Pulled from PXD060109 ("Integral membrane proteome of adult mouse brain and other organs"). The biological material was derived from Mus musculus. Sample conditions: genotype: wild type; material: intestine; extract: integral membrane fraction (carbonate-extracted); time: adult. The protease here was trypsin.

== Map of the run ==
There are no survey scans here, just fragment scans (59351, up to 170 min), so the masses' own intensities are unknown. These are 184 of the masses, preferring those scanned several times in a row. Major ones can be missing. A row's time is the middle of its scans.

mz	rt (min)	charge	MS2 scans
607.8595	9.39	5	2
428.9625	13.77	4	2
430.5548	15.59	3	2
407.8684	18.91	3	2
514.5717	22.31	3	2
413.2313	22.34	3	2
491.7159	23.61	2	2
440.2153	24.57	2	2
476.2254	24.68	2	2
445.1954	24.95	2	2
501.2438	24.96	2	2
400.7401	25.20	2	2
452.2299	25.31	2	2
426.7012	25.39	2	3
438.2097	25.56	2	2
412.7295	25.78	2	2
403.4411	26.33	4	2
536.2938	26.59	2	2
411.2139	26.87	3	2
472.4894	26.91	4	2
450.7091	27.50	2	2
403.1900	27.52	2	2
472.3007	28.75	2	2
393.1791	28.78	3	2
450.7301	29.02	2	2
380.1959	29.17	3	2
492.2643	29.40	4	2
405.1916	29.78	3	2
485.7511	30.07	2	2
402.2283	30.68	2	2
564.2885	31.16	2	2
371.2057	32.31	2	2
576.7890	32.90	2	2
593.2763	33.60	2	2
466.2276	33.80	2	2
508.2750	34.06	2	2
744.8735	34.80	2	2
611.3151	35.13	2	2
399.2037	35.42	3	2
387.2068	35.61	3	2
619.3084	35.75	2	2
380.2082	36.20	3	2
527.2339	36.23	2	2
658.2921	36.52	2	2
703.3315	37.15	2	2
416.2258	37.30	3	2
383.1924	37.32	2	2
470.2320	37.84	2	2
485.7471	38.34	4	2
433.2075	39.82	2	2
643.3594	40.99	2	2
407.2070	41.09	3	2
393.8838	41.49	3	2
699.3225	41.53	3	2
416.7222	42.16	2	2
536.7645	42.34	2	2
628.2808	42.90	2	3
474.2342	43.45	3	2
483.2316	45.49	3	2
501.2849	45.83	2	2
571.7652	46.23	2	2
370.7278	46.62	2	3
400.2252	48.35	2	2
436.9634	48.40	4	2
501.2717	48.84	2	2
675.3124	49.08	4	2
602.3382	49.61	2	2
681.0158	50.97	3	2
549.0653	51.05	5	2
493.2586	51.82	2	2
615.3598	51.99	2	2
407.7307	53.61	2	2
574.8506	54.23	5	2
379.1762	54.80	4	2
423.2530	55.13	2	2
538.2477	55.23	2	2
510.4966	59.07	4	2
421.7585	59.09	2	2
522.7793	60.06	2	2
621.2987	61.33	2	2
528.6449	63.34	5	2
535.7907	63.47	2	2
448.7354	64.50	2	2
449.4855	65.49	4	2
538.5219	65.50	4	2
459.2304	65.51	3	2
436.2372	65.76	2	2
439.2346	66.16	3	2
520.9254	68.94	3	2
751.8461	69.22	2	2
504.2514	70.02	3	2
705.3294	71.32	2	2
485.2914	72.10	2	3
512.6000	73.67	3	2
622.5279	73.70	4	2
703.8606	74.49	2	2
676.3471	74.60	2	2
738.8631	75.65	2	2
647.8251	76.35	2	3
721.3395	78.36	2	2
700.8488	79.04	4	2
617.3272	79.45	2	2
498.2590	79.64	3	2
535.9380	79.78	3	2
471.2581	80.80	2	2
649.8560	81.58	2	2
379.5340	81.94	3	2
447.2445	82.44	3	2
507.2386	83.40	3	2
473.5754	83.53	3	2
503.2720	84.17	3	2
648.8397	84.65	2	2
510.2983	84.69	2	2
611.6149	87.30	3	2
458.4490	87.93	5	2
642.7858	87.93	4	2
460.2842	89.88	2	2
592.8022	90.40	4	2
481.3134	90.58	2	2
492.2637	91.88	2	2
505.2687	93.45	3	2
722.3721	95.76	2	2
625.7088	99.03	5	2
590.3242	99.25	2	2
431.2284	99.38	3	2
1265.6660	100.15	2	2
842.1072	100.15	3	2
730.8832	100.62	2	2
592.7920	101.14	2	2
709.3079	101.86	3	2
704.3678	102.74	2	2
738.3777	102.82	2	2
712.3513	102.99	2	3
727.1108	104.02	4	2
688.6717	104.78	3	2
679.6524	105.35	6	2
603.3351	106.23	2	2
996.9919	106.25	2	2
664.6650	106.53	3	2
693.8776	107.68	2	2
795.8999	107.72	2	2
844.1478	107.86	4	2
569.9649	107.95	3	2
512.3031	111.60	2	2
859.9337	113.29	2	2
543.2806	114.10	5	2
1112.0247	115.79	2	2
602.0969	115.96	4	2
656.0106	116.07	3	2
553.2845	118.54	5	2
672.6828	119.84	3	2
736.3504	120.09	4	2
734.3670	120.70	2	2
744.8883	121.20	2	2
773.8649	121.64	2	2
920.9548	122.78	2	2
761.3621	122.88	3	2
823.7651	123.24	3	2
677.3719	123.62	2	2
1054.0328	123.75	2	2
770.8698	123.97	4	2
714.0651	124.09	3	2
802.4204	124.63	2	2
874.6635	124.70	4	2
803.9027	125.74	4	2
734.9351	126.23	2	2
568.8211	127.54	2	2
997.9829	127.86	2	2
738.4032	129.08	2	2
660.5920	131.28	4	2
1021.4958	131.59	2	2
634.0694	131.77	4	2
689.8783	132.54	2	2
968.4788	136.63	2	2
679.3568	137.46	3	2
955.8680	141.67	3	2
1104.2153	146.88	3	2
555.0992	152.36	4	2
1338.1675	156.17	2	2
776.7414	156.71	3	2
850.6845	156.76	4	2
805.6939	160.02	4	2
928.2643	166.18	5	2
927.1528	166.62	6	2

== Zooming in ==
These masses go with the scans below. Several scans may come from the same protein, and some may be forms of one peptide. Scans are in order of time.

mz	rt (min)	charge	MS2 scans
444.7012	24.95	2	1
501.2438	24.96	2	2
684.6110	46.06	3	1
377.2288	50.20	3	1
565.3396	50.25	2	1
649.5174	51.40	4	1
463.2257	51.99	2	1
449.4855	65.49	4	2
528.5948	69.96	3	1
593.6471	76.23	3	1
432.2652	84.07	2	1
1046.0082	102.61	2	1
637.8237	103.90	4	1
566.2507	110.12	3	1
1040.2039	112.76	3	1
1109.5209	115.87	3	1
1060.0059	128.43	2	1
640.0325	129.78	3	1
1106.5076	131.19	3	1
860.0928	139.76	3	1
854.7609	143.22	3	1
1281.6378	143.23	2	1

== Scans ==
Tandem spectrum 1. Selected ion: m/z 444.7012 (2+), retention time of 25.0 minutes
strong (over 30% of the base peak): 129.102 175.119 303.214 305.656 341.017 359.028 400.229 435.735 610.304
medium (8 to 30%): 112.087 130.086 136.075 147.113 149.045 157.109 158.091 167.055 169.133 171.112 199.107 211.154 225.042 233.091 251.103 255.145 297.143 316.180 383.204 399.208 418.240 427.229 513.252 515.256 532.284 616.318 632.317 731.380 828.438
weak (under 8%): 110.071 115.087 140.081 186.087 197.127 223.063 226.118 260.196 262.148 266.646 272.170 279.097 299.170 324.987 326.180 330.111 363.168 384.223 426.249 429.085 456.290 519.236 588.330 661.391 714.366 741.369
Annotation: immonium H = 110.071 | immonium R-NH3 = 112.087 | immonium Y = 136.075 | y1-H2O = 157.109 | y1-NH3 = 158.091 | y1 = 175.119 | a2 = 251.103 | y2 = 262.148 | b2 = 279.097 | y5-NH3^2 = 297.143 | y5^2 = 305.656 | y6^2 = 363.168 | y3 = 399.208 | y4 = 513.252 | y5 = 610.304
Possible sequences: {"YDPNHSR": "near certain, 99%"}
Source protein: Sucrase-isomaltase, intestinal (Mgam, A0A571BF69)

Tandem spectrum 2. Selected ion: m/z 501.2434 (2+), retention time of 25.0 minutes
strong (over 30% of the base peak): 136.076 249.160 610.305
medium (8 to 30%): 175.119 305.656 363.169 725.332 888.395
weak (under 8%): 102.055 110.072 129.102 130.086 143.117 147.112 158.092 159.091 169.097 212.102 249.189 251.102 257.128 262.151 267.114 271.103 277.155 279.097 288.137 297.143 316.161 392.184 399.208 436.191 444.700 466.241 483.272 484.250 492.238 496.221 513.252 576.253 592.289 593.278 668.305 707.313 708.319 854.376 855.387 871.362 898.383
Compared with scan 1, the neutral mass is about 113.08 Da heavier. Recurring here: scan 1's y1, y2, y3, y4, y5, y5^2 and y6^2. Shifted by that mass: that scan's b2 to 392.184 (b3 here).
Annotation: immonium H = 110.072 | immonium Y = 136.076 | y1-NH3 = 158.092 | y1 = 175.119 | internal PN = 212.102 | a2 = 249.160 | internal YD-CO = 251.102 | y4^2 = 257.128 | y2 = 262.151 | b2 = 277.155 | internal YD = 279.097 | y5-NH3^2 = 297.143 | y5^2 = 305.656 | y6^2 = 363.169 | b3 = 392.184 | y3 = 399.208 | y7-NH3^2 = 436.191 | y7^2 = 444.700 | precursor-H2O^2 = 492.238 | y4-NH3 = 496.221 | y4 = 513.252 | y5-H2O = 592.289 | y5-NH3 = 593.278 | y5 = 610.305 | y6 = 725.332 | y7-NH3 = 871.362 | y7 = 888.395
Possible sequences: {"IYDPNHSR": "near certain, 99%"}
Source protein: Sucrase-isomaltase, intestinal (Mgam, A0A571BF69)

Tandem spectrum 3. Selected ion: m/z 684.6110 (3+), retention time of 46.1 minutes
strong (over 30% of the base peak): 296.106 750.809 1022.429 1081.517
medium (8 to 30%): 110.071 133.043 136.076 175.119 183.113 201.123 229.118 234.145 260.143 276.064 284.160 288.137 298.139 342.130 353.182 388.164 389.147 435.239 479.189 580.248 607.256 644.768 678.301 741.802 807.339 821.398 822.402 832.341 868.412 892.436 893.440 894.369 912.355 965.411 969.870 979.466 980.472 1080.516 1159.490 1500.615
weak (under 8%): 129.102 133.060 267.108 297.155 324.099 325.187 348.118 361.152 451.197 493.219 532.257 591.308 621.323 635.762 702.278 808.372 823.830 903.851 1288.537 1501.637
Annotation: immonium H = 110.071 | immonium C(cam) = 133.043 | immonium Y = 136.076 | y1 = 175.119 | a2 = 201.123 | b2 = 229.118 | internal EH = 267.108 | internal DC[+57.0215] = 276.064 | internal C[+57.0215]Y-CO = 296.106 | internal C[+57.0215]Y = 324.099 | internal PDE = 342.130 | a3 = 361.152 | b3 = 389.147 | internal PDEH = 479.189 | y4 = 493.219 | y11^2 = 580.248 | y5 = 607.256 | y12-H2O^2 = 635.762 | y12^2 = 644.768 | y6 = 678.301 | y13^2 = 702.278 | y14-H2O^2 = 741.802 | y14^2 = 750.809 | y7 = 807.339 | y15-NH3^2 = 823.830 | y15^2 = 832.341 | y8 = 894.369 | y16^2 = 912.355 | y9 = 965.411 | y17^2 = 969.870 | y10 = 1022.429 | y11 = 1159.490 | y12 = 1288.537 | y14 = 1500.615
Possible sequences: {"IDC[+57.0215]YPDEHGASEANC[+57.0215]SAR": "near certain, 99%"}
Source protein: Sucrase-isomaltase, intestinal (Mgam, A0A571BF69)

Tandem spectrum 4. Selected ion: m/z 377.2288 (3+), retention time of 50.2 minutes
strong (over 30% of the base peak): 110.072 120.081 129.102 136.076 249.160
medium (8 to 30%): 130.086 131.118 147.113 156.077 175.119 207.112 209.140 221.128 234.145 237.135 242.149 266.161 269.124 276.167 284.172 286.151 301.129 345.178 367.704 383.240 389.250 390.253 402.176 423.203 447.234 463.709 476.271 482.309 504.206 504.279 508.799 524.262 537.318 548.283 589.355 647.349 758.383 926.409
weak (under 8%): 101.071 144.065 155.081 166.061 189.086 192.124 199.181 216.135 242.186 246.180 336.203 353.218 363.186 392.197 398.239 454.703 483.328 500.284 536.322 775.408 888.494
Annotation: immonium Q = 101.071 | immonium H = 110.072 | y1-H2O = 129.102 | y1-NH3 = 130.086 | immonium Y = 136.076 | y1 = 147.113 | b2 = 242.186 | y2-H2O = 266.161 | y2 = 284.172 | internal TYH = 402.176 | y3 = 447.234 | b4 = 483.328 | y8-NH3^2 = 500.284 | y8^2 = 508.799 | y4 = 548.283 | y5 = 647.349 | y6-NH3 = 758.383 | y6 = 775.408 | y7 = 888.494
Possible sequences: {"LKLQVTYHK": "near certain, 99%"}
Source protein: Sucrase-isomaltase, intestinal (Mgam, A0A571BF69)

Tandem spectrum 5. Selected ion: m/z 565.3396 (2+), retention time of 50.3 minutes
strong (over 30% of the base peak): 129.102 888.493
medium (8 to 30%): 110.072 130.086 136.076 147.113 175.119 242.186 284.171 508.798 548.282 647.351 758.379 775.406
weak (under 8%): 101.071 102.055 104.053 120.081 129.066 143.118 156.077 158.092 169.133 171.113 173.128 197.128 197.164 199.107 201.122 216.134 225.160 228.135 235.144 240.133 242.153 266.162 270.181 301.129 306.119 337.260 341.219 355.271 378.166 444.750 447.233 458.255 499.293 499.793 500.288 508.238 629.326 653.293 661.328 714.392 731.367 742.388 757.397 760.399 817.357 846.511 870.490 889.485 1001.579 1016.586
The same neutral mass as scan 4, in a different charge state and at about the same time. The peaks in common include scan 4's y1, y2, y3, y4, y5, y6, y7 and y8^2.
Annotation: immonium Q = 101.071 | immonium H = 110.072 | y1-H2O = 129.102 | y1-NH3 = 130.086 | immonium Y = 136.076 | y1 = 147.113 | internal VT-CO = 173.128 | internal VT = 201.122 | b2-NH3 = 225.160 | internal QV = 228.135 | b2 = 242.186 | y2-H2O = 266.162 | y2 = 284.171 | internal YH = 301.129 | b3-H2O = 337.260 | internal LQV = 341.219 | b3 = 355.271 | y7^2 = 444.750 | y3 = 447.233 | y8-H2O^2 = 499.793 | y8-NH3^2 = 500.288 | y8^2 = 508.798 | y4 = 548.282 | y5 = 647.351 | y6-H2O = 757.397 | y6-NH3 = 758.379 | y6 = 775.406 | b7 = 846.511 | y7-H2O = 870.490 | y7 = 888.493 | y8 = 1016.586
Possible sequences: {"LKLQVTYHK": "near certain, 99%"}
Source protein: Sucrase-isomaltase, intestinal (Mgam, A0A571BF69)

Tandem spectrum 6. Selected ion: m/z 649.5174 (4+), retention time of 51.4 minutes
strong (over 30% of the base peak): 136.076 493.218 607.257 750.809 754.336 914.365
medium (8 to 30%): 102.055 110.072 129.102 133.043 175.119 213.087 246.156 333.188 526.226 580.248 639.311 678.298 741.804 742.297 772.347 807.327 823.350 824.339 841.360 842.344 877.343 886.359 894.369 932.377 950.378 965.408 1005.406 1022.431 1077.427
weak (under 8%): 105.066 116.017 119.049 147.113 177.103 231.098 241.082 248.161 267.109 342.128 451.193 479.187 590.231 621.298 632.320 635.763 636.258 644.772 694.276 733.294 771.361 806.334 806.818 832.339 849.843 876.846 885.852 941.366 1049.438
Against scan 3, the neutral mass is about 543.23 Da heavier. Shared peaks include scan 3's y6, y8, y9, y10, y11^2, y12^2, y14^2 and y15^2. Shifted by that mass: that scan's b2 to 772.347 (b6 here), b3 to 932.377 (b7 here).
Annotation: a1 = 102.055 | immonium H = 110.072 | immonium C(cam) = 133.043 | immonium Y = 136.076 | y1 = 175.119 | internal PD = 213.087 | a2 = 231.098 | b2-H2O = 241.082 | y2 = 246.156 | internal EH = 267.109 | y3 = 333.188 | internal PDE = 342.128 | internal PDEH = 479.187 | y4 = 493.218 | b4-H2O = 526.226 | y11^2 = 580.248 | y5-NH3 = 590.231 | y5 = 607.257 | y12-H2O^2 = 635.763 | y12-NH3^2 = 636.258 | b5-H2O = 639.311 | y12^2 = 644.772 | y6 = 678.298 | y14-H2O^2 = 741.804 | y14-NH3^2 = 742.297 | y14^2 = 750.809 | b6-H2O = 754.336 | b6 = 772.347 | b13-H2O^2 = 806.818 | b13-H2O^2 13C = 807.327 | y15^2 = 832.339 | b14-H2O^2 = 842.344 | y8-NH3 = 877.343 | b15-H2O^2 = 885.852 | b15-H2O^2 13C = 886.359 | y8 = 894.369 | b7-H2O = 914.365 | b7 = 932.377 | b16-H2O^2 = 950.378 | y9 = 965.408 | y10-NH3 = 1005.406 | y10 = 1022.431 | b8-H2O = 1077.427
Possible sequences: {"EEERIDC[+57.0215]YPDEHGASEANC[+57.0215]SAR": "near certain, 99%"}
Source protein: Sucrase-isomaltase, intestinal (Mgam, A0A571BF69)

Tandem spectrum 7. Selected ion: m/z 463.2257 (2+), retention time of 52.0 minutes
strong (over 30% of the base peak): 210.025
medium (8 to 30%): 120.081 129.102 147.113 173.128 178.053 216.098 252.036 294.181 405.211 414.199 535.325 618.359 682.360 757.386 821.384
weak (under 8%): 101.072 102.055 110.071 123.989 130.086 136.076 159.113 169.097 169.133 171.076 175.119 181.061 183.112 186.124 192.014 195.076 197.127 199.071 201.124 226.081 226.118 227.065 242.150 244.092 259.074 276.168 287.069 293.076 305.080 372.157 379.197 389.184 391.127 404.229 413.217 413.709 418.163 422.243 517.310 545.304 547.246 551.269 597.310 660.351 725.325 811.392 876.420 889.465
Annotation: immonium Q = 101.072 | immonium E = 102.055 | immonium F = 120.081 | y1-H2O = 129.102 | y1-NH3 = 130.086 | y1 = 147.113 | a2 = 216.098 | b2-H2O = 226.081 | b2-NH3 = 227.065 | b2 = 244.092 | y2-H2O = 276.168 | y2 = 294.181 | internal M[+15.9949]LQ = 389.184 | b3 = 391.127 | y3-H2O = 404.229 | y3-NH3 = 405.211 | y3 = 422.243 | y4-H2O = 517.310 | y4 = 535.325 | y5-CH4SO = 618.359 | y5 = 682.360 | y6 = 811.392
Possible sequences: {"NEM[+15.9949]LQFK": "near certain, 99%"}
Source protein: Sucrase-isomaltase, intestinal (Mgam, A0A571BF69)

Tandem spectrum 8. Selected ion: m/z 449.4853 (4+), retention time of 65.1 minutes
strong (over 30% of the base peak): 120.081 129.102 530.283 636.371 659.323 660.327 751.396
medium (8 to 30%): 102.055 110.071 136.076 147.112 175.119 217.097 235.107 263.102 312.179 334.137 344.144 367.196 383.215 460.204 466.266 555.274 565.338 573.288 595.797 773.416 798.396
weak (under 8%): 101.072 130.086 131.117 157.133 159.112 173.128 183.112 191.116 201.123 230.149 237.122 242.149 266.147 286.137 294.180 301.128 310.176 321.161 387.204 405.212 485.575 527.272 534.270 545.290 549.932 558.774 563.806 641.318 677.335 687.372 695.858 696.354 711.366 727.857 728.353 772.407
Annotation: immonium Q = 101.072 | immonium E = 102.055 | immonium H = 110.071 | immonium F = 120.081 | y1-H2O = 129.102 | y1-NH3 = 130.086 | immonium Y = 136.076 | y1 = 147.112 | b2 = 242.149 | y2 = 294.180 | y3-NH3 = 405.212 | y11^3 = 485.575 | y8^2 = 527.272 | y9-CH4SO^2 = 563.806 | y9^2 = 595.797 | y10^2 = 677.335 | y11-CH4SO^2 = 695.858 | y11-CH4SO^2 13C = 696.354 | y11^2 = 727.857 | y11^2 13C = 728.353
Possible sequences: {"LQVTYHKNEM[+15.9949]LQFK": "near certain, 99%"}
Source protein: Sucrase-isomaltase, intestinal (Mgam, A0A571BF69)
Likely co-fragmented peptide: TKDDIIEFAHR (3+, m/z 448.90): y1 = 175.119 | b2 = 230.149 | y2 = 312.179 | y3 = 383.215 | b4 = 460.204 | y4 = 530.283 | b5 = 573.288 | y5 = 659.323 | y6 = 772.407

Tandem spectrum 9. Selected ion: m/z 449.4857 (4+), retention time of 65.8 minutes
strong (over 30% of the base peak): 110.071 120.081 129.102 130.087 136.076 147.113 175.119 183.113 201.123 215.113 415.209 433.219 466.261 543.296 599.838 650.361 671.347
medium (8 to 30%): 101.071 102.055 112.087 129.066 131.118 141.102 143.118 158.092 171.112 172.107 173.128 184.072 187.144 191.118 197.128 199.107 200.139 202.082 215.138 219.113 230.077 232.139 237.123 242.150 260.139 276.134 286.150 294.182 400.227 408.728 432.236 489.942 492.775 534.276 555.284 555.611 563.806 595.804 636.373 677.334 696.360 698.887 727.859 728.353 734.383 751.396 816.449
The same precursor as scan 8. Recurring here: that scan's b2, y1, y2, y9^2, y10^2 and y11^2.
Annotation: immonium Q = 101.071 | immonium E = 102.055 | immonium H = 110.071 | immonium F = 120.081 | y1-H2O = 129.102 | y1-NH3 = 130.087 | immonium Y = 136.076 | y1 = 147.113 | b2 = 242.150 | y2 = 294.182 | y9-CH4SO^2 = 563.806 | y9^2 = 595.804 | y10^2 = 677.334 | y11^2 = 727.859
Possible sequences: {"LQVTYHKNEM[+15.9949]LQFK": "near certain, 99%"}
Source protein: Sucrase-isomaltase, intestinal (Mgam, A0A571BF69)

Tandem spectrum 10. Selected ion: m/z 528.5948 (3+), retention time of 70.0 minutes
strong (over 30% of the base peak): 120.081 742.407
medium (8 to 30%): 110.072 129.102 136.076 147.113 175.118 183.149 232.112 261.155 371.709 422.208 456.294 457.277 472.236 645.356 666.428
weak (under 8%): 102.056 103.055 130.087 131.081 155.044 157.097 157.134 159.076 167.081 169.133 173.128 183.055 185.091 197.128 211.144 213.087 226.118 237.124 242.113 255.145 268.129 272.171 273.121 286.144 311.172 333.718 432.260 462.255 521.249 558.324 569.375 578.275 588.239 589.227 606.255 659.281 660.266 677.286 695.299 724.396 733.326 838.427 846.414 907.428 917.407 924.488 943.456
Annotation: immonium F = 120.081 | y1-H2O = 129.102 | y1-NH3 = 130.087 | y2^2 = 131.081 | immonium Y = 136.076 | y1 = 147.113 | internal PS-CO = 157.097 | b2 = 159.076 | internal PS-H2O = 167.081 | internal PV-CO = 169.133 | internal PS = 185.091 | internal PV = 197.128 | b3-H2O = 242.113 | y2 = 261.155 | internal SNA = 273.121 | internal PVN = 311.172 | y7^2 = 371.709 | y4 = 457.277 | y5 = 558.324 | b6-H2O = 606.255 | y6 = 645.356 | b7-H2O = 677.286 | b7 = 695.299 | y7-H2O = 724.396 | y7 = 742.407
Possible sequences: {"ASTYSNAFPSTPVNK": "near certain, 99%"}
Source protein: Sucrase-isomaltase, intestinal (Mgam, A0A571BF69)

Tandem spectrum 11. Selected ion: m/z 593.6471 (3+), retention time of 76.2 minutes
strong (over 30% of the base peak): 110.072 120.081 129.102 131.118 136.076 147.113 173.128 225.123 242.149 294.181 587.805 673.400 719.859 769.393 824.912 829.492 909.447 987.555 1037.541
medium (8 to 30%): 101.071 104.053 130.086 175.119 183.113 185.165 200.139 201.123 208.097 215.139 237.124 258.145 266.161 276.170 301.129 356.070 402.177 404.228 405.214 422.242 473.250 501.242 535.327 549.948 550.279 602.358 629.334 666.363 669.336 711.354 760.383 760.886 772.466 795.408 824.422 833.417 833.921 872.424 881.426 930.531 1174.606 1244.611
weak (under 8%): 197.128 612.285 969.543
Against scan 8, the neutral mass is about 15.99 Da lighter. Shared peaks include that scan's b2, y1 and y2. Shifted by that mass, divided by the ion's charge: that scan's y9^2 to 587.805, y10^2 to 669.336, y11^2 to 719.859.
Annotation: immonium Q = 101.071 | immonium M = 104.053 | immonium H = 110.072 | immonium F = 120.081 | y1-H2O = 129.102 | y1-NH3 = 130.086 | immonium Y = 136.076 | y1 = 147.113 | internal VT-CO = 173.128 | internal VT-H2O = 183.113 | internal VT = 201.123 | b2-NH3 = 225.123 | b2 = 242.149 | internal HK = 266.161 | y2-H2O = 276.170 | y2 = 294.181 | internal YH = 301.129 | internal TYH = 402.177 | y3-H2O = 404.228 | y3-NH3 = 405.214 | y3 = 422.242 | internal VTYH = 501.242 | y4 = 535.327 | y9^2 = 587.805 | y5 = 666.363 | y10^2 = 669.336 | y11^2 = 719.859 | y12-H2O^2 = 760.383 | y12-NH3^2 = 760.886 | y12^2 = 769.393 | y6 = 795.408 | y13-H2O^2 = 824.422 | y13-NH3^2 = 824.912 | y13^2 = 833.417 | y13^2 13C = 833.921 | y7 = 909.447 | y8 = 1037.541 | y9 = 1174.606 | b10 = 1244.611
Possible sequences: {"LQVTYHKNEMLQFK": "near certain, 99%"}
Source protein: Sucrase-isomaltase, intestinal (Mgam, A0A571BF69)

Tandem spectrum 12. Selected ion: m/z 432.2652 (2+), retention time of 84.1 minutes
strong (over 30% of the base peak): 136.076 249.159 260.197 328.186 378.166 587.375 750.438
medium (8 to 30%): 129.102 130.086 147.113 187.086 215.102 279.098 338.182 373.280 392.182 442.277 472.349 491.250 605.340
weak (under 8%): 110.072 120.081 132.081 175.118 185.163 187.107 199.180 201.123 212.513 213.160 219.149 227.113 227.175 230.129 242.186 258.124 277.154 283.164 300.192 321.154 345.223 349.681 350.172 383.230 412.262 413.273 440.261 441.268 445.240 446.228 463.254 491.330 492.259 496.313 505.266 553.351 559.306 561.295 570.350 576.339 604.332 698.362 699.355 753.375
Annotation: y1-H2O = 129.102 | y1-NH3 = 130.086 | immonium Y = 136.076 | y1 = 147.113 | internal VL-CO = 185.163 | internal DV-CO = 187.107 | internal LI-CO = 199.180 | internal VL = 213.160 | internal DV = 215.102 | internal LI = 227.175 | y2-H2O = 242.186 | a2 = 249.159 | y2 = 260.197 | b2 = 277.154 | internal YD = 279.098 | internal DVL = 328.186 | y3 = 373.280 | internal YDV = 378.166 | b3 = 392.182 | internal DVLI = 441.268 | a4 = 463.254 | y4 = 472.349 | b4 = 491.250 | y5-NH3 = 570.350 | a5 = 576.339 | y5 = 587.375 | b5 = 604.332 | y6 = 750.438
Possible sequences: {"LYDVLIK": "near certain, 99%"}
Source protein: Sucrase-isomaltase, intestinal (Mgam, A0A571BF69)

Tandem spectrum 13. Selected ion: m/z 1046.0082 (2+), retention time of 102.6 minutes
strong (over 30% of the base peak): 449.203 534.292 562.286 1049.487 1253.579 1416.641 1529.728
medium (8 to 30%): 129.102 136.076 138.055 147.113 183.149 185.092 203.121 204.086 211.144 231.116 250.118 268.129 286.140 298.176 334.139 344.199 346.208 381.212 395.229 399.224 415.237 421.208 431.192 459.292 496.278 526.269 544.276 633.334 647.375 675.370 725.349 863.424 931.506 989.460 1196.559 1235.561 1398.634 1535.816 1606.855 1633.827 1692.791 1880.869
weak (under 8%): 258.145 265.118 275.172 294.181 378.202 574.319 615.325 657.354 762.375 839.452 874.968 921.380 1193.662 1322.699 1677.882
Annotation: y1-H2O = 129.102 | immonium Y = 136.076 | y1 = 147.113 | a2 = 183.149 | internal PS = 185.092 | b2 = 211.144 | internal TY = 265.118 | internal PST-H2O = 268.129 | internal PST = 286.140 | y2 = 294.181 | b3 = 298.176 | internal FGE = 334.139 | y3-NH3 = 378.202 | b4-H2O = 381.212 | y3 = 395.229 | b4 = 399.224 | internal PSTY = 449.203 | y4 = 496.278 | a5 = 534.292 | b5-H2O = 544.276 | b5 = 562.286 | y5-H2O = 615.325 | y5 = 633.334 | a6 = 647.375 | b6-H2O = 657.354 | b6 = 675.370 | internal PSTYIY = 725.349 | y6 = 762.375 | y7 = 863.424 | y17^2 = 989.460 | y9 = 1049.487 | y10 = 1196.559 | y11-H2O = 1235.561 | y11 = 1253.579 | y12-H2O = 1398.634 | y12 = 1416.641 | y13 = 1529.728 | y14 = 1692.791 | y16 = 1880.869
Possible sequences: {"LPSTYIYGFGETEHTTFK": "near certain, 99%"}
Source protein: Sucrase-isomaltase, intestinal (Mgam, A0A571BF69)
Likely co-fragmented peptide: MVLAAAGGVEHQQLLDLAQK (2+, m/z 1046.56): b2 = 231.116 | y2 = 275.172 | b3 = 344.199 | y3 = 346.208 | b4 = 415.237 | y4 = 459.292 | y5 = 574.319 | y10 = 1193.662 | y11 = 1322.699 | y14 = 1535.816 | y15 = 1606.855 | b16 = 1633.827 | y16 = 1677.882

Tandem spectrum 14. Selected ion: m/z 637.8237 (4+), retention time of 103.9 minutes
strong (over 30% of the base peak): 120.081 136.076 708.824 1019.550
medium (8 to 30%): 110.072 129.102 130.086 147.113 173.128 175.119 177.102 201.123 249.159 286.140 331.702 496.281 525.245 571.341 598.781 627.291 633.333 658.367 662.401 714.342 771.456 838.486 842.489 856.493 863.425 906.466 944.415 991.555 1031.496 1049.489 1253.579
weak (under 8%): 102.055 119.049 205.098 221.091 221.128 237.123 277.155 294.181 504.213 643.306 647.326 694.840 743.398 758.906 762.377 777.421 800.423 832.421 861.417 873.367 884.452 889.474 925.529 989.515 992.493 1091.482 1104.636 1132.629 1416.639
Compared with scan 13, this peptide measures about 457.26 Da heavier. The peaks in common include scan 13's y2, y4, y5, y6, y7, y9, y11 and y12. Moved by the same mass: that scan's b4 to 856.493 (b8 here), b5 to 1019.550 (b9 here), b6 to 1132.629 (b10 here).
Annotation: immonium E = 102.055 | immonium H = 110.072 | immonium F = 120.081 | y1-H2O = 129.102 | y1-NH3 = 130.086 | immonium Y = 136.076 | y1 = 147.113 | a2 = 173.128 | internal GF-CO = 177.102 | b2 = 201.123 | internal GF = 205.098 | internal YG = 221.091 | b4-NH3^2 = 221.128 | y2-NH3 = 277.155 | internal PST = 286.140 | y2 = 294.181 | y4 = 496.281 | y9^2 = 525.245 | y10^2 = 598.781 | y11^2 = 627.291 | y5 = 633.333 | y12^2 = 708.824 | y6 = 762.377 | b8 = 856.493 | y7 = 863.425 | a9 = 991.555 | b9 = 1019.550 | y9 = 1049.489 | a10 = 1104.636 | b10 = 1132.629 | y11 = 1253.579 | y12 = 1416.639
Possible sequences: {"ISTRLPSTYIYGFGETEHTTFK": "near certain, 99%"}
Source protein: Sucrase-isomaltase, intestinal (Mgam, A0A571BF69)

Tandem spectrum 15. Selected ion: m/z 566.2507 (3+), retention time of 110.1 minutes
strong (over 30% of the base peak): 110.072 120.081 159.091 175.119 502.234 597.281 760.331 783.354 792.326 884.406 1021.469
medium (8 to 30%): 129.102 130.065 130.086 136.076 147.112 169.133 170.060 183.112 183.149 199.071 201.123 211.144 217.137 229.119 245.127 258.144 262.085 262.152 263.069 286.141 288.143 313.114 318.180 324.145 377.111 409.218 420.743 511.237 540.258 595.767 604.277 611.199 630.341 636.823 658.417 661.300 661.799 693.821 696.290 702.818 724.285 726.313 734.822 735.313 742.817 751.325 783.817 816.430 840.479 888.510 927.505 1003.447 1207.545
Annotation: immonium H = 110.072 | immonium F = 120.081 | immonium W = 159.091 | y1 = 175.119 | a2 = 201.123 | b2 = 229.119 | y2-NH3 = 245.127 | internal M[+15.9949]N = 262.085 | y2 = 262.152 | internal DM[+15.9949] = 263.069 | internal WH = 324.145 | internal DM[+15.9949]N = 377.111 | y3 = 409.218 | y8-H2O^2 = 502.234 | y8^2 = 511.237 | y4 = 540.258 | y9-NH3^2 = 595.767 | y5 = 597.281 | y9^2 = 604.277 | y10^2 = 661.300 | y10^2 13C = 661.799 | y11-CH4SO^2 = 702.818 | y11-NH3^2 = 726.313 | y11^2 = 734.822 | y12-CH4SO^2 = 760.331 | y6 = 783.354 | y12-NH3^2 = 783.817 | y12^2 = 792.326 | y7 = 884.406 | y8-H2O = 1003.447 | y8 = 1021.469 | y9 = 1207.545
Possible sequences: {"IDM[+15.9949]NWHTWGMFSR": "near certain, 99%"}
Source protein: Sucrase-isomaltase, intestinal (Mgam, A0A571BF69)

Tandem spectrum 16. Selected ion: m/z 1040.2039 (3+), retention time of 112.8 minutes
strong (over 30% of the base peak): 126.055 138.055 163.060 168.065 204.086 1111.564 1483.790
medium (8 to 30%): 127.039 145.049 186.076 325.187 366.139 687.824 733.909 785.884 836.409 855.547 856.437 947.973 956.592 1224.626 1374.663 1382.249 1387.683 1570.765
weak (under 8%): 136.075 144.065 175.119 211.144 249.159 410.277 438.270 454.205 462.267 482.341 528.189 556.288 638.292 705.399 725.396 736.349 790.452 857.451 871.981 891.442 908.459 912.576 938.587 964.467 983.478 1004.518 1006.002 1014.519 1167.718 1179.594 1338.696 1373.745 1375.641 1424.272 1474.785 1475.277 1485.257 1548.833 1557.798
Annotation: immonium Y = 136.075 | y1 = 175.119 | a2 = 249.159 | internal PLN = 325.187 | internal PLNI = 438.270 | y11^2 = 556.288 | b10^2 = 638.292 | b11^2 = 687.824 | b12^2 = 736.349 | b13^2 = 785.884 | b16^2 = 947.973 | b8 = 983.478 | b17^2 = 1004.518 | y10 = 1014.519 | y11 = 1111.564 | y13 = 1338.696 | y15 = 1548.833 | b13 = 1570.765
Possible sequences: {"IYDPNHSRYEVPVPLNIPSAPLSTPEGR": "very likely, 90%"}
Source protein: Sucrase-isomaltase, intestinal (Mgam, A0A571BF69)

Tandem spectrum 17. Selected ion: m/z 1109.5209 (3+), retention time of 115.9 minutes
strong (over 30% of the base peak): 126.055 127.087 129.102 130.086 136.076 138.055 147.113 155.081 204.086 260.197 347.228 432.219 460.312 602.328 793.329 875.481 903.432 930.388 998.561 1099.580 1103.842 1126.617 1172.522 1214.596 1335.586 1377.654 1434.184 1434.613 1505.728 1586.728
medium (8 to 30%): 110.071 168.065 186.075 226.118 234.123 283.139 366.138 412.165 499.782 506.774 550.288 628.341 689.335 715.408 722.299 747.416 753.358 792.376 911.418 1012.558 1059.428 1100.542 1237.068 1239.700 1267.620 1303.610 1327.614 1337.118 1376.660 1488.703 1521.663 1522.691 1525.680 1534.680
Annotation: immonium H = 110.071 | a2 = 127.087 | y1-H2O = 129.102 | y1-NH3 = 130.086 | immonium Y = 136.076 | y1 = 147.113 | b2 = 155.081 | b3-H2O = 234.123 | y2 = 260.197 | y3 = 347.228 | b4 = 412.165 | y4 = 460.312 | y10^2 = 506.774 | y11^2 = 550.288 | y13^2 = 689.335 | b6 = 722.299 | y7 = 747.416 | y14^2 = 753.358 | b7 = 793.329 | y9 = 875.481 | y17^2 = 903.432 | b16^2 = 911.418 | b8 = 930.388 | y10 = 1012.558 | b9 = 1059.428 | y11 = 1099.580 | precursor-NH3^3 = 1103.842 | b10 = 1172.522 | y12 = 1214.596 | y23^2 = 1267.620 | b11 = 1335.586 | y25^2 = 1376.660 | y13 = 1377.654 | y14-NH3 = 1488.703 | y14 = 1505.728 | b13 = 1521.663 | b28-NH3^2 = 1525.680 | y28^2 = 1586.728
Possible sequences: {"GPPC[+57.0215]YFAHELYSVSNVQYDSHGATADISLK": "near certain, 99%"}
Source protein: Sucrase-isomaltase, intestinal (Mgam, A0A571BF69)

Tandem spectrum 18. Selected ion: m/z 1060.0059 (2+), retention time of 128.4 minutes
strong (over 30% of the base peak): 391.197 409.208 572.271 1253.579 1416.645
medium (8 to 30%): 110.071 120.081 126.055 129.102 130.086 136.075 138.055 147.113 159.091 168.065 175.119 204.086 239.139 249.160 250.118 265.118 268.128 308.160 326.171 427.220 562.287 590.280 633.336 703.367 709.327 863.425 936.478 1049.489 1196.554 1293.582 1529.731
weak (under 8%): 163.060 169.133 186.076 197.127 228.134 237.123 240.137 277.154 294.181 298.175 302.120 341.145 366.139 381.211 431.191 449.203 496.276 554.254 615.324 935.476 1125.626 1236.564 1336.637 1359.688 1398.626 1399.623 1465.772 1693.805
Against scan 13, this peptide measures about 28.00 Da heavier. The peaks in common include scan 13's y4, y5, y7, y9, y10, y11, y12 and y13. Shifted by that mass: scan 13's b2 to 239.139, b3 to 326.171, b4 to 427.220, b5 to 590.280, b6 to 703.367.
Annotation: immonium H = 110.071 | immonium F = 120.081 | y1-H2O = 129.102 | y1-NH3 = 130.086 | immonium Y = 136.075 | y1 = 147.113 | internal TY-CO = 237.123 | b2 = 239.139 | internal TY = 265.118 | y2-NH3 = 277.154 | y2 = 294.181 | a3 = 298.175 | b3-H2O = 308.160 | b3 = 326.171 | b4-H2O = 409.208 | b4 = 427.220 | internal PSTY = 449.203 | y4 = 496.276 | a5 = 562.287 | b5-H2O = 572.271 | b5 = 590.280 | y5-H2O = 615.324 | y5 = 633.336 | b6 = 703.367 | y7 = 863.425 | y9 = 1049.489 | y10 = 1196.554 | y11 = 1253.579 | y12-H2O = 1398.626 | y12-NH3 = 1399.623 | y12 = 1416.645 | y13 = 1529.731
Possible sequences: {"[+27.9949]-LPSTYIYGFGETEHTTFK": "very likely, 90%"}
Source protein: Sucrase-isomaltase, intestinal (Mgam, A0A571BF69)

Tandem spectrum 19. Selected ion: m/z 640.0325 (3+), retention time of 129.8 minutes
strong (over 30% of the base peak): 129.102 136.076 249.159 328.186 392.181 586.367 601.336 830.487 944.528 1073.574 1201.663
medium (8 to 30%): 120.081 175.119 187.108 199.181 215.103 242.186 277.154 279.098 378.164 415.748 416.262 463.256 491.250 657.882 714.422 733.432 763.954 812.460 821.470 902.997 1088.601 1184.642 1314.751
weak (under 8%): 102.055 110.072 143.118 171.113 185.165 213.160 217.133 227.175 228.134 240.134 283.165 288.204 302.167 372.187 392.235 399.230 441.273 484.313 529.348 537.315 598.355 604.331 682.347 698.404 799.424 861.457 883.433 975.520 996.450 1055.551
Relative to scan 12, the neutral mass is about 1054.56 Da heavier. Recurring here: scan 12's b2, b3, b4 and b5. Moved by the same mass: that scan's y1 to 1201.663 (y10 here), y2 to 1314.751 (y11 here).
Annotation: immonium E = 102.055 | immonium F = 120.081 | immonium Y = 136.076 | internal GI-CO = 143.118 | internal GI = 171.113 | y1 = 175.119 | internal VL-CO = 185.165 | internal DV-CO = 187.108 | internal LI-CO = 199.181 | internal VL = 213.160 | internal DV = 215.103 | internal LI = 227.175 | internal IK = 242.186 | a2 = 249.159 | b2 = 277.154 | internal YD = 279.098 | y2 = 288.204 | internal DVL = 328.186 | internal KEN = 372.187 | internal YDV = 378.164 | b3 = 392.181 | y7^2 = 415.748 | y3 = 416.262 | internal DVLI = 441.273 | a4 = 463.256 | internal LIKE = 484.313 | b4 = 491.250 | y4 = 529.348 | y5 = 586.367 | y10^2 = 601.336 | b5 = 604.331 | y11^2 = 657.882 | y12^2 = 714.422 | y6 = 733.432 | y13^2 = 763.954 | y14-H2O^2 = 812.460 | y14^2 = 821.470 | y7 = 830.487 | y15^2 = 902.997 | y8 = 944.528 | y9 = 1073.574 | b9 = 1088.601 | y10-NH3 = 1184.642 | y10 = 1201.663 | y11 = 1314.751
Possible sequences: {"LYDVLIKENPFGIQIR": "near certain, 99%"}
Source protein: Sucrase-isomaltase, intestinal (Mgam, A0A571BF69)

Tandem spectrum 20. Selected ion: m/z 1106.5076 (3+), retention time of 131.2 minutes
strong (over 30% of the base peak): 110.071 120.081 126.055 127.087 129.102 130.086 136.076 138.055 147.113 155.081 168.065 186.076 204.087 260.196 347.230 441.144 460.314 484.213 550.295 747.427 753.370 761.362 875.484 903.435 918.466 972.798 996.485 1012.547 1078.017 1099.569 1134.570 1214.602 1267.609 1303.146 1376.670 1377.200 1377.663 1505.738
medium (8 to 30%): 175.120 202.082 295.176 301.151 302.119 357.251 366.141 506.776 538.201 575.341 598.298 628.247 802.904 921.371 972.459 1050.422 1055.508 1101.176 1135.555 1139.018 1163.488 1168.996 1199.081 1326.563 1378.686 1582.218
Compared with scan 17, this peptide measures about 9.04 Da lighter. Shared peaks include that scan's y11^2, y12, y13, y14, y14^2, y17^2, y23^2 and y25^2. Shifted by that mass, divided by the ion's charge: scan 17's b10 to 1163.488, b11 to 1326.563, y28^2 to 1582.218.
Annotation: immonium H = 110.071 | immonium F = 120.081 | a2 = 127.087 | y1-H2O = 129.102 | y1-NH3 = 130.086 | immonium Y = 136.076 | y1 = 147.113 | b2 = 155.081 | internal SN = 202.082 | y2 = 260.196 | internal VSN = 301.151 | y3 = 347.230 | y4 = 460.314 | y10^2 = 506.776 | y11^2 = 550.295 | y5 = 575.341 | y7 = 747.427 | y14^2 = 753.370 | y15^2 = 802.904 | y9 = 875.484 | y17^2 = 903.435 | b8 = 921.371 | y19^2 = 996.485 | y10 = 1012.547 | y20^2 = 1078.017 | y11 = 1099.569 | y21^2 = 1134.570 | b10 = 1163.488 | y22^2 = 1199.081 | y12 = 1214.602 | y23^2 = 1267.609 | y24^2 = 1303.146 | b11 = 1326.563 | y25^2 = 1376.670 | y13 = 1377.663 | y14 = 1505.738 | y28^2 = 1582.218
Possible sequences: {"GPPC[+47.9847]YFAHELYSVSNVQYDSHGATADISLK": "very likely, 85%", "anything else": "long shot, 15%"}
Source protein: Sucrase-isomaltase, intestinal (Mgam, A0A571BF69)

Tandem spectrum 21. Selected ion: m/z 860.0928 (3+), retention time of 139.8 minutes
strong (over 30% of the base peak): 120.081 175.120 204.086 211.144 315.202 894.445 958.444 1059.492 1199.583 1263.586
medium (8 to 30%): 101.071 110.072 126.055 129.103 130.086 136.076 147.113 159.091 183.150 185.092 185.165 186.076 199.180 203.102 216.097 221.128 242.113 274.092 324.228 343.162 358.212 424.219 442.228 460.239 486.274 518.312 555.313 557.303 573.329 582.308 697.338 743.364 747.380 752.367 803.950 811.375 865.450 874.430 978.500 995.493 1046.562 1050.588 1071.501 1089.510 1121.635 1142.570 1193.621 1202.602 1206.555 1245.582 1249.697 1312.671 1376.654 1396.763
Annotation: immonium Q = 101.071 | immonium F = 120.081 | immonium W = 159.091 | y1 = 175.120 | b2-H2O = 185.092 | b2 = 203.102 | internal SQ = 216.097 | b3-H2O = 242.113 | b4-H2O = 343.162 | b5-H2O = 442.228 | b5 = 460.239 | y4-CH4SO = 518.312 | b6-H2O = 555.313 | b6 = 573.329 | y4 = 582.308 | y5 = 697.338 | y6-CH4SO = 747.380 | y6 = 811.375 | b8 = 874.430 | y7-CH4SO = 894.445 | y7 = 958.444 | y8-CH4SO = 995.493 | y8 = 1059.492 | b10-H2O = 1071.501 | b10 = 1089.510 | y10-CH4SO = 1199.583 | b11 = 1202.602 | y9 = 1206.555 | y10-H2O = 1245.582 | y10 = 1263.586 | y11-CH4SO = 1312.671 | y11 = 1376.654
Possible sequences: {"TTGTVIWDSQLLGFTFNDM[+15.9949]FIR": "near certain, 99%"}
Source protein: Sucrase-isomaltase, intestinal (Mgam, A0A571BF69)

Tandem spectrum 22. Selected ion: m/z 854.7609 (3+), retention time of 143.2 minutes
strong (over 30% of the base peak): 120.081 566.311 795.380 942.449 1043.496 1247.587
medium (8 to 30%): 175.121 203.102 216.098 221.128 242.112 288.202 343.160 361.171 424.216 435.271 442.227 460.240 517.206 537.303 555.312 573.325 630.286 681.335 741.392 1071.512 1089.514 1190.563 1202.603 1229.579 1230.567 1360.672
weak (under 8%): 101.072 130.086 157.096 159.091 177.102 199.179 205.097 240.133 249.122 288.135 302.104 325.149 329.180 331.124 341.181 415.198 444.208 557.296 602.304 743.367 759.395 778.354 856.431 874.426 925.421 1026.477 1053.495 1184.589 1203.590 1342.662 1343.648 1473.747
Compared with scan 21, the neutral mass is about 16.00 Da lighter. Recurring here: that scan's b2, b5, b6, b8, b10, b11 and y1. Shifted by that mass: scan 21's y4 to 566.311, y5 to 681.335, y6 to 795.380, y7 to 942.449, y8 to 1043.496.
Annotation: immonium Q = 101.072 | immonium F = 120.081 | immonium W = 159.091 | y1 = 175.121 | internal GF-CO = 177.102 | b2 = 203.102 | internal GF = 205.097 | internal SQ = 216.098 | internal FT-CO = 221.128 | b3-H2O = 242.112 | internal FT = 249.122 | y2 = 288.202 | internal SQL = 329.180 | internal DSQ = 331.124 | b4-H2O = 343.160 | b4 = 361.171 | internal IWD = 415.198 | y3 = 435.271 | b5-H2O = 442.227 | internal DSQL = 444.208 | b5 = 460.240 | internal WDSQ = 517.206 | b6-H2O = 555.312 | y4 = 566.311 | b6 = 573.325 | y5 = 681.335 | b7-H2O = 741.392 | y6-NH3 = 778.354 | y6 = 795.380 | b8 = 874.426 | y7-NH3 = 925.421 | y7 = 942.449 | y8-NH3 = 1026.477 | y8 = 1043.496 | b10-H2O = 1071.512 | b10 = 1089.514 | b11-H2O = 1184.589 | y9 = 1190.563 | b11 = 1202.603 | y10-H2O = 1229.579 | y10-NH3 = 1230.567 | y10 = 1247.587 | y11-H2O = 1342.662 | y11-NH3 = 1343.648 | y11 = 1360.672 | y12 = 1473.747
Possible sequences: {"TTGTVIWDSQLLGFTFNDMFIR": "near certain, 99%"}
Source protein: Sucrase-isomaltase, intestinal (Mgam, A0A571BF69)

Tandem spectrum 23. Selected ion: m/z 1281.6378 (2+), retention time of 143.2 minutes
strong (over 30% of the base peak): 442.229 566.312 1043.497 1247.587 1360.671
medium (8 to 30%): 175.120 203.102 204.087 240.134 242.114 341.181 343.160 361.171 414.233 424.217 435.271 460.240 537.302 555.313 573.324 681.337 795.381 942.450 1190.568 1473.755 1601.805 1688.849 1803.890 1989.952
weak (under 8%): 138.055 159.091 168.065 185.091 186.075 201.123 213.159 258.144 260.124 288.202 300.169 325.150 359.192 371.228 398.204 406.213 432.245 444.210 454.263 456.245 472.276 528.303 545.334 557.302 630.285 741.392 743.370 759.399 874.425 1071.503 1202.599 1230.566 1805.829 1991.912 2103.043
The same neutral mass as scan 22, at another charge and at about the same time. Recurring here: that scan's y5, y6, y7, y8, y9, y10, y11 and y12.
Annotation: immonium W = 159.091 | y1 = 175.120 | b2-H2O = 185.091 | internal TV = 201.123 | b2 = 203.102 | internal VI = 213.159 | internal GTV-H2O = 240.134 | b3-H2O = 242.114 | internal GTV = 258.144 | b3 = 260.124 | y2 = 288.202 | internal IW = 300.169 | b4-H2O = 343.160 | internal TGTV = 359.192 | b4 = 361.171 | internal GTVI = 371.228 | a5 = 432.245 | y3 = 435.271 | b5-H2O = 442.229 | internal DSQL = 444.210 | b5 = 460.240 | b6-H2O = 555.313 | y4 = 566.312 | b6 = 573.324 | y5 = 681.337 | b7-H2O = 741.392 | b7 = 759.399 | y6 = 795.381 | b8 = 874.425 | y7 = 942.450 | y8 = 1043.497 | b10-H2O = 1071.503 | y9 = 1190.568 | b11 = 1202.599 | y10-NH3 = 1230.566 | y10 = 1247.587 | y11 = 1360.671 | y12 = 1473.755 | y13 = 1601.805 | y14 = 1688.849 | y16 = 1989.952 | y17 = 2103.043
Possible sequences: {"TTGTVIWDSQLLGFTFNDMFIR": "near certain, 99%"}
Source protein: Sucrase-isomaltase, intestinal (Mgam, A0A571BF69)

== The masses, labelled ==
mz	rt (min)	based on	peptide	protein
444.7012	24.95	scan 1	YDPNHSR	Mgam
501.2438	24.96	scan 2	IYDPNHSR	Mgam
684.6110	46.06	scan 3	IDC[+57.0215]YPDEHGASEANC[+57.0215]SAR	Mgam
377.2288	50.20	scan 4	LKLQVTYHK	Mgam
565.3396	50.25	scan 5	LKLQVTYHK	Mgam
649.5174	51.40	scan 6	EEERIDC[+57.0215]YPDEHGASEANC[+57.0215]SAR	Mgam
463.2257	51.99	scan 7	NEM[+15.9949]LQFK	Mgam
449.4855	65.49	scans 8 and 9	LQVTYHKNEM[+15.9949]LQFK	Mgam
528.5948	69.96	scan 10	ASTYSNAFPSTPVNK	Mgam
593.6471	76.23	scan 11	LQVTYHKNEMLQFK	Mgam
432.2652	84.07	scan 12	LYDVLIK	Mgam
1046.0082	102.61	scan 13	LPSTYIYGFGETEHTTFK	Mgam
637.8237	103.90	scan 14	ISTRLPSTYIYGFGETEHTTFK	Mgam
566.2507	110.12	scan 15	IDM[+15.9949]NWHTWGMFSR	Mgam
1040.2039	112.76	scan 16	IYDPNHSRYEVPVPLNIPSAPLSTPEGR	Mgam
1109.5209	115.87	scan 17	GPPC[+57.0215]YFAHELYSVSNVQYDSHGATADISLK	Mgam
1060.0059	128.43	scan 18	[+27.9949]-LPSTYIYGFGETEHTTFK	Mgam
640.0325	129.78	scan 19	LYDVLIKENPFGIQIR	Mgam
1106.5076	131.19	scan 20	GPPC[+47.9847]YFAHELYSVSNVQYDSHGATADISLK	Mgam
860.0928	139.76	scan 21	TTGTVIWDSQLLGFTFNDM[+15.9949]FIR	Mgam
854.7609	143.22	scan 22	TTGTVIWDSQLLGFTFNDMFIR	Mgam
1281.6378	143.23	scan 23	TTGTVIWDSQLLGFTFNDMFIR	Mgam

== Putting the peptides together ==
- Scans 1, 2, 3, 4, 5, 6, 7, 8, 9, 10, 11, 12, 13, 14, 15, 16, 17, 18, 19, 20, 21, 22 and 23: 16 peptides of Sucrase-isomaltase, intestinal (Mgam, A0A571BF69). These scans cover residues 934-955, 967-1071 and 1074-1130 of its 3616 residues.